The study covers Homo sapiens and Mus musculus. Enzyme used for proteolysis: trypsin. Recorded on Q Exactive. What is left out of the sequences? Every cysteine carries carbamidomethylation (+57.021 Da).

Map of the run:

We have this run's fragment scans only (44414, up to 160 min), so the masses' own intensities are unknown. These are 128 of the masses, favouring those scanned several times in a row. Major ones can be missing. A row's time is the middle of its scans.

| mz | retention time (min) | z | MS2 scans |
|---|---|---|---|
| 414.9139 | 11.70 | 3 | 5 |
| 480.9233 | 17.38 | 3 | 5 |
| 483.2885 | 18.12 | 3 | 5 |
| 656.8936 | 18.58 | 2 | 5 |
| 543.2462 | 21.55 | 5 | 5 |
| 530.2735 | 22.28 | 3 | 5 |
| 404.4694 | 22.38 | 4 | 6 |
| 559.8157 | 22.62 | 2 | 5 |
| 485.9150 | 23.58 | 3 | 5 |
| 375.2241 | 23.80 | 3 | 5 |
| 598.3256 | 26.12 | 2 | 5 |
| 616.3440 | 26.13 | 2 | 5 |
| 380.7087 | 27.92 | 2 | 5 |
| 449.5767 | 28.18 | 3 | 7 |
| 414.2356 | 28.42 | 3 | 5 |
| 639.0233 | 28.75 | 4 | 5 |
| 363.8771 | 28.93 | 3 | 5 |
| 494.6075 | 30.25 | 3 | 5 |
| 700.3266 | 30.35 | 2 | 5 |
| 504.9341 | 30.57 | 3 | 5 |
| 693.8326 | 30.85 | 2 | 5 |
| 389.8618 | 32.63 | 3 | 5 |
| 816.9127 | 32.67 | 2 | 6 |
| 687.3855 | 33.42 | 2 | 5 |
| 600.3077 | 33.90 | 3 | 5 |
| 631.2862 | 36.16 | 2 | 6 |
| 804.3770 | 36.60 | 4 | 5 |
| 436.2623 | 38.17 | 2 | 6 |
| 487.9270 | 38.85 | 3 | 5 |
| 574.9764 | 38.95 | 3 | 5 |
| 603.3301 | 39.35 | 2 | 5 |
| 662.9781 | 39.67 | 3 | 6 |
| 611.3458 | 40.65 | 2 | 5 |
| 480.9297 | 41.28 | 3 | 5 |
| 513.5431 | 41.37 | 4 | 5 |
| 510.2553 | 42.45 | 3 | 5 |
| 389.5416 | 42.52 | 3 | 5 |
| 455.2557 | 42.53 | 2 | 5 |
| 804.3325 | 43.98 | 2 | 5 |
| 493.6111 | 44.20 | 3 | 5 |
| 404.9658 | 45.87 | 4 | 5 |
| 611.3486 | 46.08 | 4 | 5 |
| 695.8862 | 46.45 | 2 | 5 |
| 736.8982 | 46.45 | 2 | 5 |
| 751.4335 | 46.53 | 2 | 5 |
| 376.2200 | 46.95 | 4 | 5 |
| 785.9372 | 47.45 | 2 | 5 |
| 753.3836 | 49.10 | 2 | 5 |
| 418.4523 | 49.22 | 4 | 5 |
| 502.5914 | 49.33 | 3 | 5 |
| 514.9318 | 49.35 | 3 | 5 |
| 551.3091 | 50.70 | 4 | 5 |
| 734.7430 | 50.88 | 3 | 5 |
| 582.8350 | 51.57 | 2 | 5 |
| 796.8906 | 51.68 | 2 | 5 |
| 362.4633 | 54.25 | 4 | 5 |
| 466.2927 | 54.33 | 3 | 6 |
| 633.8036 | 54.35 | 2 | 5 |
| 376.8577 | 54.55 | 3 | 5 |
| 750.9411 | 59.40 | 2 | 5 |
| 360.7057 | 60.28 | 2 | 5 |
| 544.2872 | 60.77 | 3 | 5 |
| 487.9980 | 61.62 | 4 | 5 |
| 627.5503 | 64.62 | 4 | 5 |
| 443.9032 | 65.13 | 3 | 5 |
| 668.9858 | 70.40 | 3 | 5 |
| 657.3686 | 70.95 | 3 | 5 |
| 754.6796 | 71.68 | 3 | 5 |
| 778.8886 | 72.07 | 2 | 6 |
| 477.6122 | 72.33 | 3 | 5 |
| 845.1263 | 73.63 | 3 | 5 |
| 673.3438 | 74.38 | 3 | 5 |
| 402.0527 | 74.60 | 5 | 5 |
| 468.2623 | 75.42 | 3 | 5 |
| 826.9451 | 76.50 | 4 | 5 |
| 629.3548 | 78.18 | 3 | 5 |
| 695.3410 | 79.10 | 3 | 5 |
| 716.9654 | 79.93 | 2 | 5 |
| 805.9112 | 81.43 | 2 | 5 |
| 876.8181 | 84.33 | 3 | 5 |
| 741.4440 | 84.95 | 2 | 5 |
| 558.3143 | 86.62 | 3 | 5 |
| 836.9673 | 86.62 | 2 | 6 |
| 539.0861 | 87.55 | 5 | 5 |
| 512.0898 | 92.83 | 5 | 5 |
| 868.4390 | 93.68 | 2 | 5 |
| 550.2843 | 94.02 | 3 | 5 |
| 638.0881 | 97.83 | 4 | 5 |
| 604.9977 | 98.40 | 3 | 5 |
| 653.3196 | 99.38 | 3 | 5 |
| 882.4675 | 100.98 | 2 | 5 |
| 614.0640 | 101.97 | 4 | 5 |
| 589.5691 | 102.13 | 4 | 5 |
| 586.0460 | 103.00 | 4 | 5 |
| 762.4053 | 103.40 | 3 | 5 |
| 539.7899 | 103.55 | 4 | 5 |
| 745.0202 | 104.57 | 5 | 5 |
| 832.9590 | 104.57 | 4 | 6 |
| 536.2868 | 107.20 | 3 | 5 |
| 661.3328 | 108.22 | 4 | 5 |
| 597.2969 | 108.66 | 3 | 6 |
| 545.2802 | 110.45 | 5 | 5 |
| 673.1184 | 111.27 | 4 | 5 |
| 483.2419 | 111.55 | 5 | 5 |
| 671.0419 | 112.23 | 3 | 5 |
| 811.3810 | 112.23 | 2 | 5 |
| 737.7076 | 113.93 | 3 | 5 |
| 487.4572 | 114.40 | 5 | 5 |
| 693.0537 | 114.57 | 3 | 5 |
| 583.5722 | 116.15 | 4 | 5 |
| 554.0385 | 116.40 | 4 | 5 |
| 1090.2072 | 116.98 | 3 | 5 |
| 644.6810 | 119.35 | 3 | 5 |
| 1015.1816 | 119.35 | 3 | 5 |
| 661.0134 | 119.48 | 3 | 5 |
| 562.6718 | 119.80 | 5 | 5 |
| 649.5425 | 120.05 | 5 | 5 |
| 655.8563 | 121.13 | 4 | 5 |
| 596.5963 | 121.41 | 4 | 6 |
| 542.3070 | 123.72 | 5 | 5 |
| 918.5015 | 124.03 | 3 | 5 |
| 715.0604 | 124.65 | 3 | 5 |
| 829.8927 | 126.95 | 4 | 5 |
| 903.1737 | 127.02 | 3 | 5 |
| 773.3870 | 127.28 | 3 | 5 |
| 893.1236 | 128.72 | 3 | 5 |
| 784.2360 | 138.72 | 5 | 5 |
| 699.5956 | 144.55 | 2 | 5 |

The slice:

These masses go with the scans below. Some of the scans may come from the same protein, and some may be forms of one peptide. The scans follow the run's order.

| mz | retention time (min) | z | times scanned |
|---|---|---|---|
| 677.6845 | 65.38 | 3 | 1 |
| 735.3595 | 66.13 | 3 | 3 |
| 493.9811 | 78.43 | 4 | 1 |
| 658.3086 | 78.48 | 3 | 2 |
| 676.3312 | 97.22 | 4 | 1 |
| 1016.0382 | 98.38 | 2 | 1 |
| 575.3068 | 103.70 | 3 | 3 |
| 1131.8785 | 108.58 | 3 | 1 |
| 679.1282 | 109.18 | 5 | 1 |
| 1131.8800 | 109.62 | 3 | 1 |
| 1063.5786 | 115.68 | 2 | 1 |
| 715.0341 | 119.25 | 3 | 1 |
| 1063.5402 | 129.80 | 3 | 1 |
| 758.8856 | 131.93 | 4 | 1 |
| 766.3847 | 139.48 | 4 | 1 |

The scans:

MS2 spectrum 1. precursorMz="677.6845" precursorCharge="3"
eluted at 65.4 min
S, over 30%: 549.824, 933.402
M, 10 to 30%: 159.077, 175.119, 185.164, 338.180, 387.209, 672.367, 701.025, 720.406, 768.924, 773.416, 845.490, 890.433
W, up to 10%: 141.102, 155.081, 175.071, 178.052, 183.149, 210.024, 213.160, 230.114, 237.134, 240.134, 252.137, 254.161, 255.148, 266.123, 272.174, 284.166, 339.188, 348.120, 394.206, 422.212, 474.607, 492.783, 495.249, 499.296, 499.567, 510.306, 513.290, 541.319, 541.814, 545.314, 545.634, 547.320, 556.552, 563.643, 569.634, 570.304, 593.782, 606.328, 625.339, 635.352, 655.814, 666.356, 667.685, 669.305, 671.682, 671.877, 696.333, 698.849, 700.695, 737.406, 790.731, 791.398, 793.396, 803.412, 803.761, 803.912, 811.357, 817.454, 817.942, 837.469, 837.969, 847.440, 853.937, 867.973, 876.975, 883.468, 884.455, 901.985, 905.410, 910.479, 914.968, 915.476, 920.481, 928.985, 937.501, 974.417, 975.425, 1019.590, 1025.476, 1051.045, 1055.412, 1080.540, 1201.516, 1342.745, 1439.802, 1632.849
Marked peaks:
175.119 y1 +R
338.180 y2 +Y
635.352 y5 +PLS
845.490 y7 +PL
549.824 y9^2 +PR
928.985 y18^2
175.071 b2 +SS
933.402 b11
593.782 b13^2 +PR
698.849 b15^2 +PL
803.912 b17^2 +PL
847.440 b18^2 +S
492.783 y8-17^2
541.319 y9-17^2
920.481 y18-17^2
905.410 a11
671.682 p-18^3
Rank 1: SSSSGGRGGAEPRPLPLSYR
Probability: 0.90
Other possibilities: none close
Source protein: sn-1-specific diacylglycerol lipase ABHD11 (ABHD11, Q8NFV4)

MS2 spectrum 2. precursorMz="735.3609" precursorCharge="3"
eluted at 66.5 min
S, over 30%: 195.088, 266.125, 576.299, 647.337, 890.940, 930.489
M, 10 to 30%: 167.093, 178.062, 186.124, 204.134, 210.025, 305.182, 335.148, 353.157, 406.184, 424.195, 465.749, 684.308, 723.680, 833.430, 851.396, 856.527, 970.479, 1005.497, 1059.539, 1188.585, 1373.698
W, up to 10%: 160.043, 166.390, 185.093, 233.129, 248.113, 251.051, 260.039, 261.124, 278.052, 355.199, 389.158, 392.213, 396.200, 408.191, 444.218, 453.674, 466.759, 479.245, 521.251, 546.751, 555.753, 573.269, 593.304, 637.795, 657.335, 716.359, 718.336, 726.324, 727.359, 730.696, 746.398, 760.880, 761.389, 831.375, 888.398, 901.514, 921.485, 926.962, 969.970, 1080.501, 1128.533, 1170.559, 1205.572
Marked peaks:
204.134 y2 +GK
305.182 y3 +T
392.213 y4 +S
479.245 y5 +S
576.299 y6 +P
647.337 y7 +A
746.398 y8 +V
833.430 y9 +S
930.489 y10 +P
465.749 y10^2
1059.539 y11 +E
1188.585 y12 +E
1373.698 y14 +GK
760.880 y15^2 +F
890.940 y17^2 +PY
969.970 y19^2 +SA
1005.497 y20^2 +A
195.088 b2 +GH
266.125 b3 +A
353.157 b4 +S
424.195 b5 +A
521.251 b6 +P
261.124 b6^2
684.308 b7 +Y
831.375 b8 +F
888.398 b9 +G
573.269 b11^2 +KE
637.795 b12^2 +E
186.124 y2-18
1170.559 y12-18
248.113 b3-18
335.148 b4-18
406.184 b5-18
167.093 a2
396.200 a5
185.093 internal PS
355.199 internal PSVA
408.191 internal PYF
593.304 internal PYFGK
761.389 y15^2 13C
970.479 y19^2 13C
Rank 1: GHASAPYFGKEEPSVAPSSTGK
Probability: 0.99
Other possibilities: none close
Source protein: NADH dehydrogenase [ubiquinone] 1 alpha subcomplex assembly factor 2 (NDUFAF2, Q8N183)

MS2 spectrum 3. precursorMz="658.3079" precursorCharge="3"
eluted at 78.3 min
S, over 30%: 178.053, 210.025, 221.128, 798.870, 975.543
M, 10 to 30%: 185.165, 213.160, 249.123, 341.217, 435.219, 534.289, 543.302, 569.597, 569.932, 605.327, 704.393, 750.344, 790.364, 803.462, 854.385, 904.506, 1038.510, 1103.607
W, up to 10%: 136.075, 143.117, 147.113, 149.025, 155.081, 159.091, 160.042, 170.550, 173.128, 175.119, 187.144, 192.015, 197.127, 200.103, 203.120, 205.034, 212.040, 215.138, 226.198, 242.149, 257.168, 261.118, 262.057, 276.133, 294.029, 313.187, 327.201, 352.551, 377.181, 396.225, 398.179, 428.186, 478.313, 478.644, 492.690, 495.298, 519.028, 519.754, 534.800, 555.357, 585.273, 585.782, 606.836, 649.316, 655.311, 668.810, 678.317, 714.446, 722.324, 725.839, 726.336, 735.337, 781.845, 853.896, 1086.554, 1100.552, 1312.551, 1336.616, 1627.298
Marked peaks:
261.118 y2 +NQ
398.179 y3 +H
1038.510 y9
519.754 y9^2
585.273 y10^2 +M
678.317 y11^2 +W
750.344 y13^2 +GS
798.870 y14^2 +P
249.123 b2 +TF
377.181 b3 +Q
790.364 y14-17^2
853.896 y15-18^2
854.385 y15-17^2
585.782 b10-18^2
221.128 a2
159.091 Imm-W
Rank 1: TFQPGSWMPRDGKSHNQ
Probability: 0.99
Other possibilities: none close
Source protein: NADH dehydrogenase [ubiquinone] 1 alpha subcomplex assembly factor 2 (NDUFAF2, Q8N183)

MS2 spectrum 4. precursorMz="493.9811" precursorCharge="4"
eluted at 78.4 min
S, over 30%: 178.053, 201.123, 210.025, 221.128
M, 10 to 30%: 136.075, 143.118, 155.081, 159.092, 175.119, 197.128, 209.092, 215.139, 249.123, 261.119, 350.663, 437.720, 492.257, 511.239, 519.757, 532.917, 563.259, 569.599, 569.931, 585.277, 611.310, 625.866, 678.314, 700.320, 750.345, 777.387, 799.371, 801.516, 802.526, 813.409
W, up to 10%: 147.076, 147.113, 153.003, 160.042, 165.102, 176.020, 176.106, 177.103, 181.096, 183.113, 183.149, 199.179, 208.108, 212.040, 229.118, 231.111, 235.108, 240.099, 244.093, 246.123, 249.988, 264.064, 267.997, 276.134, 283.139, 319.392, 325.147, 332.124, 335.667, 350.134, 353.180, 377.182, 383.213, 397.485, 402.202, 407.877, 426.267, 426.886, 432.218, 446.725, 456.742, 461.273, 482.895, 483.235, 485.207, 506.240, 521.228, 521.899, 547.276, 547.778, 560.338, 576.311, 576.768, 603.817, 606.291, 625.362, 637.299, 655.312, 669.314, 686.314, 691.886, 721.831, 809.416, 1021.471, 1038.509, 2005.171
Same neutral mass as scan 3, in a different charge state and at about the same time. Shared peaks include scan 3's b2, b3, y2, y9, y9^2, y10^2, y11^2 and y13^2.
Marked peaks:
147.076 y1 +Q
261.119 y2 +N
485.207 y4 +SH
335.667 y6^2 +GK
1038.509 y9 +PRD
519.757 y9^2
585.277 y10^2 +M
678.314 y11^2 +W
721.831 y12^2 +S
750.345 y13^2 +G
532.917 y14^3 +P
249.123 b2 +TF
377.182 b3 +Q
244.093 y2-17
1021.471 y9-17
511.239 y9-17^2
576.768 y10-17^2
669.314 y11-18^2
231.111 b2-18
221.128 a2
283.139 internal QPG
159.092 Imm-W
Rank 1: TFQPGSWMPRDGKSHNQ
Probability: 0.99
Other possibilities: none close
Source protein: NADH dehydrogenase [ubiquinone] 1 alpha subcomplex assembly factor 2 (NDUFAF2, Q8N183)

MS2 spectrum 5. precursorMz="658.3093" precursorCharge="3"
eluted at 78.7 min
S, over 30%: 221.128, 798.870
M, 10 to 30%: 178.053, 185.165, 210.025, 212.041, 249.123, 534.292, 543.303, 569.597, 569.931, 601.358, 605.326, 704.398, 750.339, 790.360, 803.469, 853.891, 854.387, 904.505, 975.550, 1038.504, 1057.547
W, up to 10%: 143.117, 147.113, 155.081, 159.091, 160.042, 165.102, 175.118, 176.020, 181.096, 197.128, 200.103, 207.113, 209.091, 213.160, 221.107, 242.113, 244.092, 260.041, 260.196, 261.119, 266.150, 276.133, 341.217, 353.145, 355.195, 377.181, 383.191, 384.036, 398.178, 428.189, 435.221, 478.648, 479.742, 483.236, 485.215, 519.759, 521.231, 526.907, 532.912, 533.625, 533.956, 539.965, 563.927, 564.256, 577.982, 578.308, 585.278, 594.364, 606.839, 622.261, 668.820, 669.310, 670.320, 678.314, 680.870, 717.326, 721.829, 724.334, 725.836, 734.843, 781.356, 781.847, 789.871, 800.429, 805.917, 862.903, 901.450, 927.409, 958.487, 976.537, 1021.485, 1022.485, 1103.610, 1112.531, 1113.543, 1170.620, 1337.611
The same precursor as scan 3 and at about the same time. Recurring here: that scan's y2, y3, y9, y9^2, y10^2, y11^2, y13^2 and y14^2.
Marked peaks:
261.119 y2 +NQ
398.178 y3 +H
485.215 y4 +S
670.320 y6 +GK
1038.504 y9 +PRD
519.759 y9^2
585.278 y10^2 +M
678.314 y11^2 +W
721.829 y12^2 +S
750.339 y13^2 +G
798.870 y14^2 +P
532.912 y14^3
862.903 y15^2 +Q
249.123 b2 +TF
377.181 b3 +Q
244.092 y2-17
1021.485 y9-17
1337.611 y11-18
669.310 y11-18^2
789.871 y14-18^2
790.360 y14-17^2
853.891 y15-18^2
854.387 y15-17^2
221.128 a2
155.081 internal PG
242.113 internal PGS
276.133 internal FQ
428.189 internal PGSW
159.091 Imm-W
1022.485 y9-17 13C
Rank 1: TFQPGSWMPRDGKSHNQ
Probability: 0.99
Other possibilities: none close
Source protein: NADH dehydrogenase [ubiquinone] 1 alpha subcomplex assembly factor 2 (NDUFAF2, Q8N183)

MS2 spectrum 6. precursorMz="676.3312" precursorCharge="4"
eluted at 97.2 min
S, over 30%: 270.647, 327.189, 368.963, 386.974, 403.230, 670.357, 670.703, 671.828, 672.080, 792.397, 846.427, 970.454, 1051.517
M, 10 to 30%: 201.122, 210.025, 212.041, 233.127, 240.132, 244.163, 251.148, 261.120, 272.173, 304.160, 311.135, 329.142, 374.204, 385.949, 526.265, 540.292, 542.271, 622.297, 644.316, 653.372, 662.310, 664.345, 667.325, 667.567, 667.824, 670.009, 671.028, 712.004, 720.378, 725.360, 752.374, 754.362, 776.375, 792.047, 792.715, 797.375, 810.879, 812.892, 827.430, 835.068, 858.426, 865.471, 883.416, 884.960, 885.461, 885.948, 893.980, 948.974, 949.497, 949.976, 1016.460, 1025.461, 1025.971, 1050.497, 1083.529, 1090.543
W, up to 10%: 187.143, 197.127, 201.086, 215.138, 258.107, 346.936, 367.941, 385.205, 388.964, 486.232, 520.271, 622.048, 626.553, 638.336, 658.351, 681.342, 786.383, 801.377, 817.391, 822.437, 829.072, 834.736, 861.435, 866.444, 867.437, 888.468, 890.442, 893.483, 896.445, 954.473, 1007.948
Marked peaks:
304.160 y2 +ER
403.230 y3 +V
540.292 y4 +H
270.647 y4^2
653.372 y5 +L
327.189 y5^2
883.416 y7 +DD
970.454 y8 +S
1083.529 y9 +L
542.271 y9^2
754.362 y18^3
792.047 y19^3 +L
834.736 y20^3 +Q
858.426 y21^3 +A
201.086 b2 +EA
329.142 b3 +Q
1025.461 b17^2
662.310 y11-17^2
311.135 b3-18
801.377 b13-18^2
1016.460 b17-18^2
671.828 p-18^4
672.080 p-17^4
835.068 y20^3 13C
1025.971 b17^2 13C
Rank 1: EAQLQSRKEYEQELSDDLHVER
Probability: 0.99
Other possibilities: none close
Source protein: Large ribosomal subunit protein mL55 (MRPL55, Q7Z7F7)

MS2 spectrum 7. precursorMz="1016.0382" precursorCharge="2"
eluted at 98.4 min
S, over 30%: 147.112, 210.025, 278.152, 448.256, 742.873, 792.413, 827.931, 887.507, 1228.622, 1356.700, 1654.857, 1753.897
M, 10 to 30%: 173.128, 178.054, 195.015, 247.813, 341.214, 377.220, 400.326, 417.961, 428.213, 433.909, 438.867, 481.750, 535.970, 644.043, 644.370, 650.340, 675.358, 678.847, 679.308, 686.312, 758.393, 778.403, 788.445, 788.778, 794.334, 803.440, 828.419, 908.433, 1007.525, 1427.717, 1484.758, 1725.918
Marked peaks:
147.112 y1 +K
278.152 y2 +M
377.220 y3 +V
448.256 y4 +A
803.440 y9
675.358 b6
788.445 b7 +L
887.507 b8 +V
1228.622 b11 +EPD
650.340 b12^2 +A
1356.700 b13 +G
678.847 b13^2
1427.717 b14 +A
1484.758 b15 +G
742.873 b15^2
792.413 b16^2 +V
1654.857 b17 +A
827.931 b17^2
1753.897 b18 +V
1725.918 a18
1007.525 p-17^2
Rank 1: FGSQRVLVEPDAGAGVAVMK
Probability: 0.99
Other possibilities: none close
Source protein: Enoyl-CoA delta isomerase 1, mitochondrial (ECI1, P42126)

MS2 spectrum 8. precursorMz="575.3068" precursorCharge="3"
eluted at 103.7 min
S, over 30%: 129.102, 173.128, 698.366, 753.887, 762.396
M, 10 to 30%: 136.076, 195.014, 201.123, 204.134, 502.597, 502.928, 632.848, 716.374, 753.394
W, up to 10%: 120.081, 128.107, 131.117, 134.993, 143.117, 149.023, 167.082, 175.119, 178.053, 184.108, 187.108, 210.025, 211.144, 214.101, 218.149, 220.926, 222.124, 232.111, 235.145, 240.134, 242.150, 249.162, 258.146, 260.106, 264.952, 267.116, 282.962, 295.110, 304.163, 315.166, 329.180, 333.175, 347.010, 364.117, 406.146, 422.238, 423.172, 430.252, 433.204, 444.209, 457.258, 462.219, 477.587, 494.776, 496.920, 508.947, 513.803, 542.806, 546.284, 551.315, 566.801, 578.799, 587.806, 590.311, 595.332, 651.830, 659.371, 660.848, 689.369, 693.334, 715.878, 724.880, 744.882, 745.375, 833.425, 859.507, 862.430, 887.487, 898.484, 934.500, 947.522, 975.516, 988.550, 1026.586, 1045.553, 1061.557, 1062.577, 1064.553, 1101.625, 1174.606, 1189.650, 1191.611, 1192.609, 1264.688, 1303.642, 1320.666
Marked peaks:
204.134 y2 +KG
333.175 y3 +E
462.219 y4 +E
590.311 y5 +K
430.252 y7^2 +RL
494.776 y8^2 +E
1101.625 y9 +L
551.315 y9^2
1264.688 y10 +Y
632.848 y10^2
698.366 y11^2 +M
762.396 y12^2 +Q
201.123 b2 +SL
329.180 b3 +Q
187.108 y2-17
315.166 y3-18
444.209 y4-18
542.806 y9-17^2
753.394 y12-18^2
753.887 y12-17^2
173.128 a2
232.111 internal QM-28
240.134 internal KE-18
242.150 internal LQ
258.146 internal KE
260.106 internal QM
267.116 internal MY-28
295.110 internal MY
423.172 internal QMY
136.076 Imm-Y
Rank 1: SLQMYLERLKEEKG
Probability: 0.99
Other possibilities: none close
Source protein: Enoyl-CoA delta isomerase 1, mitochondrial (ECI1, P42126)

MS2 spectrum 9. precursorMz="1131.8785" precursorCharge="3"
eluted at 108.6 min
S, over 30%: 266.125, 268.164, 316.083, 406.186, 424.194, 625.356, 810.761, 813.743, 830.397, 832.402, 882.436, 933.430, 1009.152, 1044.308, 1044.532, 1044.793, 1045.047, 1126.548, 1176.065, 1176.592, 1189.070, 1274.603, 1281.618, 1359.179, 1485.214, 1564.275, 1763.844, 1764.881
Marked peaks:
830.397 y7
1763.844 y16
882.436 y16^2
266.125 b3 +GHA
424.194 b5 +SA
1281.618 b25^2
406.186 b5-18
268.164 internal VAP
Rank 1: GHASAPYFGKEEPSVAPSSTGKTFQPGSWMPR isolated at M+2
Probability: 0.60
Other possibilities: none close
Source protein: NADH dehydrogenase [ubiquinone] 1 alpha subcomplex assembly factor 2 (NDUFAF2, Q8N183), if the peptide is right

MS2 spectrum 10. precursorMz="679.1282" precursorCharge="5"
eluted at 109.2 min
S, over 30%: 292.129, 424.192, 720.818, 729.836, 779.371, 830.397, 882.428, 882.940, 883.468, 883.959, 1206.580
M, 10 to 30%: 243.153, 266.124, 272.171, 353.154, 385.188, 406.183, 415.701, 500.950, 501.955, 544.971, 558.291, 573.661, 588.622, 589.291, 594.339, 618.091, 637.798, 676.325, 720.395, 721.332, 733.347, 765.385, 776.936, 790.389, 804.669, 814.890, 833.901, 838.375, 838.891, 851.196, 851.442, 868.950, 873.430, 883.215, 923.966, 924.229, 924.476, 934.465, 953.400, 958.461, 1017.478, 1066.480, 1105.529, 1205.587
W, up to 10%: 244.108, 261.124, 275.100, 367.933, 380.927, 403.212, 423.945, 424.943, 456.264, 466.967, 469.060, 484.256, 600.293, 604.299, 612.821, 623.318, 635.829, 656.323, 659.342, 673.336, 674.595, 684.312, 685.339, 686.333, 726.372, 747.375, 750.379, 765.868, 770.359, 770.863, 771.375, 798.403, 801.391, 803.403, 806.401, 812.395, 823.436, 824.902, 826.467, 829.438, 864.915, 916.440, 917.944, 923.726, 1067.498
Against scan 2, this peptide measures about 1187.54 Da heavier. The peaks in common include that scan's b3, b4, b5, b6^2, b7 and b12^2.
Marked peaks:
272.171 y2 +PR
403.212 y3 +M
589.291 y4 +W
676.325 y5 +S
733.347 y6 +G
830.397 y7 +P
415.701 y7^2
958.461 y8 +Q
1105.529 y9 +F
1206.580 y10 +T
790.389 y14^2
833.901 y15^2 +S
882.428 y16^2 +P
588.622 y16^3
917.944 y17^2 +A
266.124 b3 +GHA
353.154 b4 +S
424.192 b5 +A
261.124 b6^2 +P
684.312 b7 +Y
637.798 b12^2
686.333 b13^2 +P
729.836 b14^2 +S
779.371 b15^2 +V
814.890 b16^2 +A
812.395 y7-18
824.902 y15-18^2
873.430 y16-18^2
406.183 b5-18
720.818 b14-18^2
721.332 b14-17^2
770.359 b15-18^2
770.863 b15-17^2
558.291 internal PSSTGK
Rank 1: GHASAPYFGKEEPSVAPSSTGKTFQPGSWMPR
Probability: 0.99
Other possibilities: none close
Source protein: NADH dehydrogenase [ubiquinone] 1 alpha subcomplex assembly factor 2 (NDUFAF2, Q8N183)

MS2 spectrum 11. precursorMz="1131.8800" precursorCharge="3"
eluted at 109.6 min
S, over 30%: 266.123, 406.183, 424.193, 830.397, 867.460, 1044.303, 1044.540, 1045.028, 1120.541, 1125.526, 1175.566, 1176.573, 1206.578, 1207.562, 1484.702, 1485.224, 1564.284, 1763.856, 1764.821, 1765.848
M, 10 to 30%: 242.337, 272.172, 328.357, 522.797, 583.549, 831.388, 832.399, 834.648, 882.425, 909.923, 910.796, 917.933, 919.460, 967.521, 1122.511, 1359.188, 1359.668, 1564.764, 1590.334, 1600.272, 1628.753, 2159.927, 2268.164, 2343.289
Marked peaks:
272.172 y2 +PR
830.397 y7
1206.578 y10 +TFQ
1763.856 y16
882.425 y16^2
917.933 y17^2 +A
1484.702 y27^2
266.123 b3 +GHA
424.193 b5 +SA
831.388 b8 +PYF
1628.753 b16
406.183 b5-18
1600.272 b31-18^2
1125.526 p-17^3
Rank 1: GHASAPYFGKEEPSVAPSSTGKTFQPGSWMPR isolated at M+2
Probability: 0.90
Other possibilities: none close
Source protein: NADH dehydrogenase [ubiquinone] 1 alpha subcomplex assembly factor 2 (NDUFAF2, Q8N183)

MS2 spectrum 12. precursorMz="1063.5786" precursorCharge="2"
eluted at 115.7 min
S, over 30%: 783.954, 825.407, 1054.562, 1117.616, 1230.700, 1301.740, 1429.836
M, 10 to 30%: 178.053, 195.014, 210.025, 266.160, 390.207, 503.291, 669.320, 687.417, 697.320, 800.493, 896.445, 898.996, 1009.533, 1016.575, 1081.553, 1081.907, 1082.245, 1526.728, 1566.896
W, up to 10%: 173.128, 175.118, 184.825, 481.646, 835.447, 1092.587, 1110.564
Marked peaks:
175.118 y1 +R
390.207 y3 +QS
503.291 y4 +L
687.417 y6 +AL
800.493 y7 +I
1016.575 y9 +SE
1117.616 y10 +T
1230.700 y11 +L
1301.740 y12 +A
1429.836 y13 +K
1566.896 y14 +H
783.954 y14^2
898.996 y16^2 +TE
697.320 b6
825.407 b7 +K
896.445 b8 +A
1009.533 b9 +L
1110.564 b10 +T
1092.587 b10-18
173.128 a2
669.320 a6
1054.562 p-18^2
266.160 internal HK
Rank 1: SLETEHKALTSEIALLQSR
Probability: 0.99
Other possibilities: none close
Source protein: Dolichyl-diphosphooligosaccharide--protein glycosyltransferase subunit 1 (RPN1, P04843)

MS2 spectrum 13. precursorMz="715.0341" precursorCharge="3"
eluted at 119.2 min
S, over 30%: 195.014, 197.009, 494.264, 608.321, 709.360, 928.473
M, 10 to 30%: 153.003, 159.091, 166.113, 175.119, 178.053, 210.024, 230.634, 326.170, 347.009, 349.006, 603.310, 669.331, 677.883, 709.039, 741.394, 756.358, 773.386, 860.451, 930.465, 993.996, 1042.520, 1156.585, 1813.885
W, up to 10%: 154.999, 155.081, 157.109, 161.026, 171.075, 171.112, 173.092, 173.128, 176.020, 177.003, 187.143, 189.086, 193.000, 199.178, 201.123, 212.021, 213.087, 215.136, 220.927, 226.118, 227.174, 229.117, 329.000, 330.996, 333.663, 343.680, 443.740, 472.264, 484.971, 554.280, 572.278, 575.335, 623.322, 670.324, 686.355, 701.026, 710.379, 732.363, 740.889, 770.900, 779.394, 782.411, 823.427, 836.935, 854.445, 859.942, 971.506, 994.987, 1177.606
Marked peaks:
175.119 y1 +R
166.113 y2^2 +R
230.634 y3^2 +E
686.355 y5 +PE
343.680 y5^2
773.386 y6 +S
443.740 y7^2 +L
494.264 y8^2 +T
608.321 y10^2 +LD
770.900 y13^2 +PID
993.996 y17^2
201.123 b3^2 +RML
472.264 b4 +A
603.310 b5 +M
928.473 b8 +PID
1156.585 b10 +LD
157.109 y1-18
572.278 y4-17
669.331 y5-17
756.358 y6-17
709.039 p-18^3
709.360 p-17^3
229.117 internal ID
326.170 internal PID
554.280 internal PIDLD
Rank 1: RMLAMPIDLDTLSPEERR
Probability: 0.90
Other possibilities: none close
Source protein: Large ribosomal subunit protein mL55 (MRPL55, Q7Z7F7)

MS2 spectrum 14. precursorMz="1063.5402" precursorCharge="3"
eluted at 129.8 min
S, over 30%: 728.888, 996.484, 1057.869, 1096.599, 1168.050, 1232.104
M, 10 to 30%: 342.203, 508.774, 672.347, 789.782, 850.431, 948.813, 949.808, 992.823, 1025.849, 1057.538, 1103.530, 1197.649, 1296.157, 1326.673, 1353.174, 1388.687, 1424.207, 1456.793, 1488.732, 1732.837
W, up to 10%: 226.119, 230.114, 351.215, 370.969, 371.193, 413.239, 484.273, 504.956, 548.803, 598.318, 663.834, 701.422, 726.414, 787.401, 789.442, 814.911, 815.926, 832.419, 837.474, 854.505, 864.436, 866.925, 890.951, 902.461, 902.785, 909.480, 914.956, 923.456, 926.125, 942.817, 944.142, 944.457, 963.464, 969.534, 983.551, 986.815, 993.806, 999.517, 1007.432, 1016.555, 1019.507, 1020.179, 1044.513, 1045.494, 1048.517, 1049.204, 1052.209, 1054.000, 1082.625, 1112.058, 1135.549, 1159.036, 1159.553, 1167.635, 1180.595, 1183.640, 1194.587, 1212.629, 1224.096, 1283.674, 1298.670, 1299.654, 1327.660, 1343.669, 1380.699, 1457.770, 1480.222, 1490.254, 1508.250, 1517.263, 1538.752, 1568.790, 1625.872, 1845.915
Marked peaks:
701.422 y5
351.215 y5^2
1016.555 y7 +WE
508.774 y7^2
1343.669 y10 +PTE
672.347 y10^2
728.888 y11^2 +I
814.911 y13^2 +GD
850.431 y14^2 +A
914.956 y15^2 +E
996.484 y16^2 +Y
1054.000 y17^2 +D
1103.530 y18^2 +V
1168.050 y19^2 +E
1232.104 y20^2 +K
1296.157 y21^2 +K
1353.174 y22^2 +N
1388.687 y23^2 +A
1424.207 y24^2 +A
949.808 y24^3
1488.732 y25^2 +E
992.823 y25^3
1025.849 y26^3 +V
342.203 b3 +IVE
413.239 b4 +A
484.273 b5 +A
598.318 b6 +N
726.414 b7 +K
854.505 b8 +K
983.551 b9 +E
1082.625 b10 +V
1197.649 b11 +D
1732.837 b16
866.925 b16^2
1845.915 b17 +I
923.456 b17^2
999.517 y7-17
1326.673 y10-17
663.834 y10-17^2
1045.494 y17-17^2
1159.036 y19-18^2
1159.553 y19-17^2
1480.222 y25-17^2
837.474 b8-17
963.464 b18-17^2
1057.538 p-18^3
1057.869 p-17^3
371.193 internal VEAA
Rank 1: IVEAANKKEVDYEAGDIPTEWEAWIRR
Probability: 0.99
Other possibilities: none close
Source protein: NADH dehydrogenase [ubiquinone] 1 alpha subcomplex assembly factor 2 (NDUFAF2, Q8N183)

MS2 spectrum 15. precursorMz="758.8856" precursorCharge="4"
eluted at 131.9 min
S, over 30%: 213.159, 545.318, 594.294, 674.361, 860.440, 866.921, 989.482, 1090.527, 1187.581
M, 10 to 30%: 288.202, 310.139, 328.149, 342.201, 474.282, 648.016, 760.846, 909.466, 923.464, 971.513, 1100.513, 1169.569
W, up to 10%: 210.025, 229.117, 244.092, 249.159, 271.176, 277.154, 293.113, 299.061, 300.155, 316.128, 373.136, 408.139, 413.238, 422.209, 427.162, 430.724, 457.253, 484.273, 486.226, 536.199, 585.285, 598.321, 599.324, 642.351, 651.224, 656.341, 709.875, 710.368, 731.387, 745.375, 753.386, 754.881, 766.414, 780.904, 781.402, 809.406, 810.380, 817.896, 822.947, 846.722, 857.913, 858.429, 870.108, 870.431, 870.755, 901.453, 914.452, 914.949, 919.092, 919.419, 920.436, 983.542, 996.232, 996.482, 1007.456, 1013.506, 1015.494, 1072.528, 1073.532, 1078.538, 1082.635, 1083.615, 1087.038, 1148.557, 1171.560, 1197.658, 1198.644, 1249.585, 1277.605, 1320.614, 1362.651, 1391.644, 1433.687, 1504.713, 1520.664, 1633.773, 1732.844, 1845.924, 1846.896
Compared with scan 14, this peptide measures about 156.09 Da lighter. Recurring here: that scan's b4, b5, b6, b9, b16, b16^2, b17 and b17^2. Shifted by that mass, divided by the ion's charge: scan 14's y7^2 to 430.724 (y6^2 here), y10 to 1187.581 (y9 here), y10^2 to 594.294 (y9^2 here).
Marked peaks:
288.202 y2 +IR
474.282 y3 +W
545.318 y4 +A
674.361 y5 +E
860.440 y6 +W
430.724 y6^2
989.482 y7 +E
1090.527 y8 +T
1187.581 y9 +P
594.294 y9^2
213.159 b2 +IV
342.201 b3 +E
413.238 b4 +A
484.273 b5 +A
598.321 b6 +N
983.542 b9 +KKE
599.324 b11^2 +VD
745.375 b13^2 +YE
780.904 b14^2 +A
809.406 b15^2 +G
1732.844 b16 +D
866.921 b16^2
1845.924 b17 +I
923.464 b17^2
1087.038 b20^2 +PTE
271.176 y2-17
457.253 y3-17
422.209 y6-17^2
1072.528 y8-18
1169.569 y9-18
585.285 y9-18^2
857.913 b16-18^2
914.452 b17-18^2
914.949 b17-17^2
1013.506 b19-18^2
1171.560 b21-17^2
229.117 internal VE
244.092 internal AGD
293.113 internal YE
300.155 internal VEA
310.139 internal PTE-18
316.128 internal EW
328.149 internal PTE
373.136 internal EAGD
408.139 internal DYE
781.402 b14^2 13C
1073.532 y8-18 13C
Rank 1: IVEAANKKEVDYEAGDIPTEWEAWIR
Probability: 0.90
Other possibilities: none close
Source protein: NADH dehydrogenase [ubiquinone] 1 alpha subcomplex assembly factor 2 (NDUFAF2, Q8N183)

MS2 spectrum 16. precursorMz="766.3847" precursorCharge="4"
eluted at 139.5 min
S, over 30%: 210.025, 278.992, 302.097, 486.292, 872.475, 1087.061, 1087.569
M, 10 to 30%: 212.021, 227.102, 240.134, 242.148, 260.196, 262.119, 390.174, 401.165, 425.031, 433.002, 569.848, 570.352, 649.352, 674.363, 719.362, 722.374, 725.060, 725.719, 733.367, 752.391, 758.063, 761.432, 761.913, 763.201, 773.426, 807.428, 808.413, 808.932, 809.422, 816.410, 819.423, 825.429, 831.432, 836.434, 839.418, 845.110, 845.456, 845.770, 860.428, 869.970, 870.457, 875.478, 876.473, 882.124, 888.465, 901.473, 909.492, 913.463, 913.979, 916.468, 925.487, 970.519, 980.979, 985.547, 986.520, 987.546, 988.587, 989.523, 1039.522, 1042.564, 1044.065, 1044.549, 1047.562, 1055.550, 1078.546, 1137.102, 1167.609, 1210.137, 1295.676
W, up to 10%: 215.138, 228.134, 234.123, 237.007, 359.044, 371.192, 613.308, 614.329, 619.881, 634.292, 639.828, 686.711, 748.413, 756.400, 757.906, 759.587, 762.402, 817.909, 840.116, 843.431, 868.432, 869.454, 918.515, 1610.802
Marked peaks:
839.418 y6
1039.522 y8 +SL
1167.609 y9 +K
1295.676 y10 +Q
748.413 y12^2 +SI
1610.802 y13 +D
869.970 y14^2 +K
913.463 y15^2 +S
1087.061 y18^2 +SFI
725.060 y18^3
758.063 y19^3 +V
1210.137 y20^2 +F
302.097 b3 +DAD
401.165 b4 +V
639.828 y10-17^2
1078.546 y18-17^2
1087.569 y18^2 13C
Rank 1: DADVQN(+0.98)FVSFISKDSIQKSLQMYLER
Probability: 0.65
Other possibilities: DADVQ(+0.98)NFVSFISKDSIQKSLQMYLER 0.10; DADVQNFVSFISKDSIQKSLQMYLER isolated at M+1 0.05
Source protein: Enoyl-CoA delta isomerase 1, mitochondrial (ECI1, P42126)

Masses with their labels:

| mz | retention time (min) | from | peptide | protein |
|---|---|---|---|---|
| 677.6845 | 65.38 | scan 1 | SSSSGGRGGAEPRPLPLSYR | ABHD11 |
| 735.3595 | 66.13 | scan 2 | GHASAPYFGKEEPSVAPSSTGK | NDUFAF2 |
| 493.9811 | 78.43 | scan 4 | TFQPGSWMPRDGKSHNQ | NDUFAF2 |
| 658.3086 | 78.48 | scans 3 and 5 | TFQPGSWMPRDGKSHNQ | NDUFAF2 |
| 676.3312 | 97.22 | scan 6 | EAQLQSRKEYEQELSDDLHVER | MRPL55 |
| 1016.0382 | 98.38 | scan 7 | FGSQRVLVEPDAGAGVAVMK | ECI1 |
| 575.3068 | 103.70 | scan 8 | SLQMYLERLKEEKG | ECI1 |
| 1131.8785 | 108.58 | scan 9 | GHASAPYFGKEEPSVAPSSTGKTFQPGSWMPR isolated at M+2 (uncertain) | NDUFAF2, if the peptide is right |
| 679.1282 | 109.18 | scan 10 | GHASAPYFGKEEPSVAPSSTGKTFQPGSWMPR | NDUFAF2 |
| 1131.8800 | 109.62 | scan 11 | GHASAPYFGKEEPSVAPSSTGKTFQPGSWMPR isolated at M+2 | NDUFAF2 |
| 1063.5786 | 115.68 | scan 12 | SLETEHKALTSEIALLQSR | RPN1 |
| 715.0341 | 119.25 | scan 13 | RMLAMPIDLDTLSPEERR | MRPL55 |
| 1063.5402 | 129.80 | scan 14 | IVEAANKKEVDYEAGDIPTEWEAWIRR | NDUFAF2 |
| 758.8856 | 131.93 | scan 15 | IVEAANKKEVDYEAGDIPTEWEAWIR | NDUFAF2 |
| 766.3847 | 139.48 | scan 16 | DADVQN(+0.98)FVSFISKDSIQKSLQMYLER (uncertain) | ECI1 |

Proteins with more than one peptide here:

- Scans 2, 3, 4, 5, 10, 11, 14 and 15: 5 peptides of NADH dehydrogenase [ubiquinone] 1 alpha subcomplex assembly factor 2 (NDUFAF2, Q8N183). These scans cover residues 51-77 and 131-169 of its 169 residues. Scan 9 may belong here too.
- Scans 6 and 13: 2 peptides of Large ribosomal subunit protein mL55 (MRPL55, Q7Z7F7). These scans cover residues 73-90 and 97-118 of its 128 residues.
- Scans 7, 8 and 16: 3 peptides of Enoyl-CoA delta isomerase 1, mitochondrial (ECI1, P42126). These scans cover residues 42-61 and 271-302 of its 302 residues.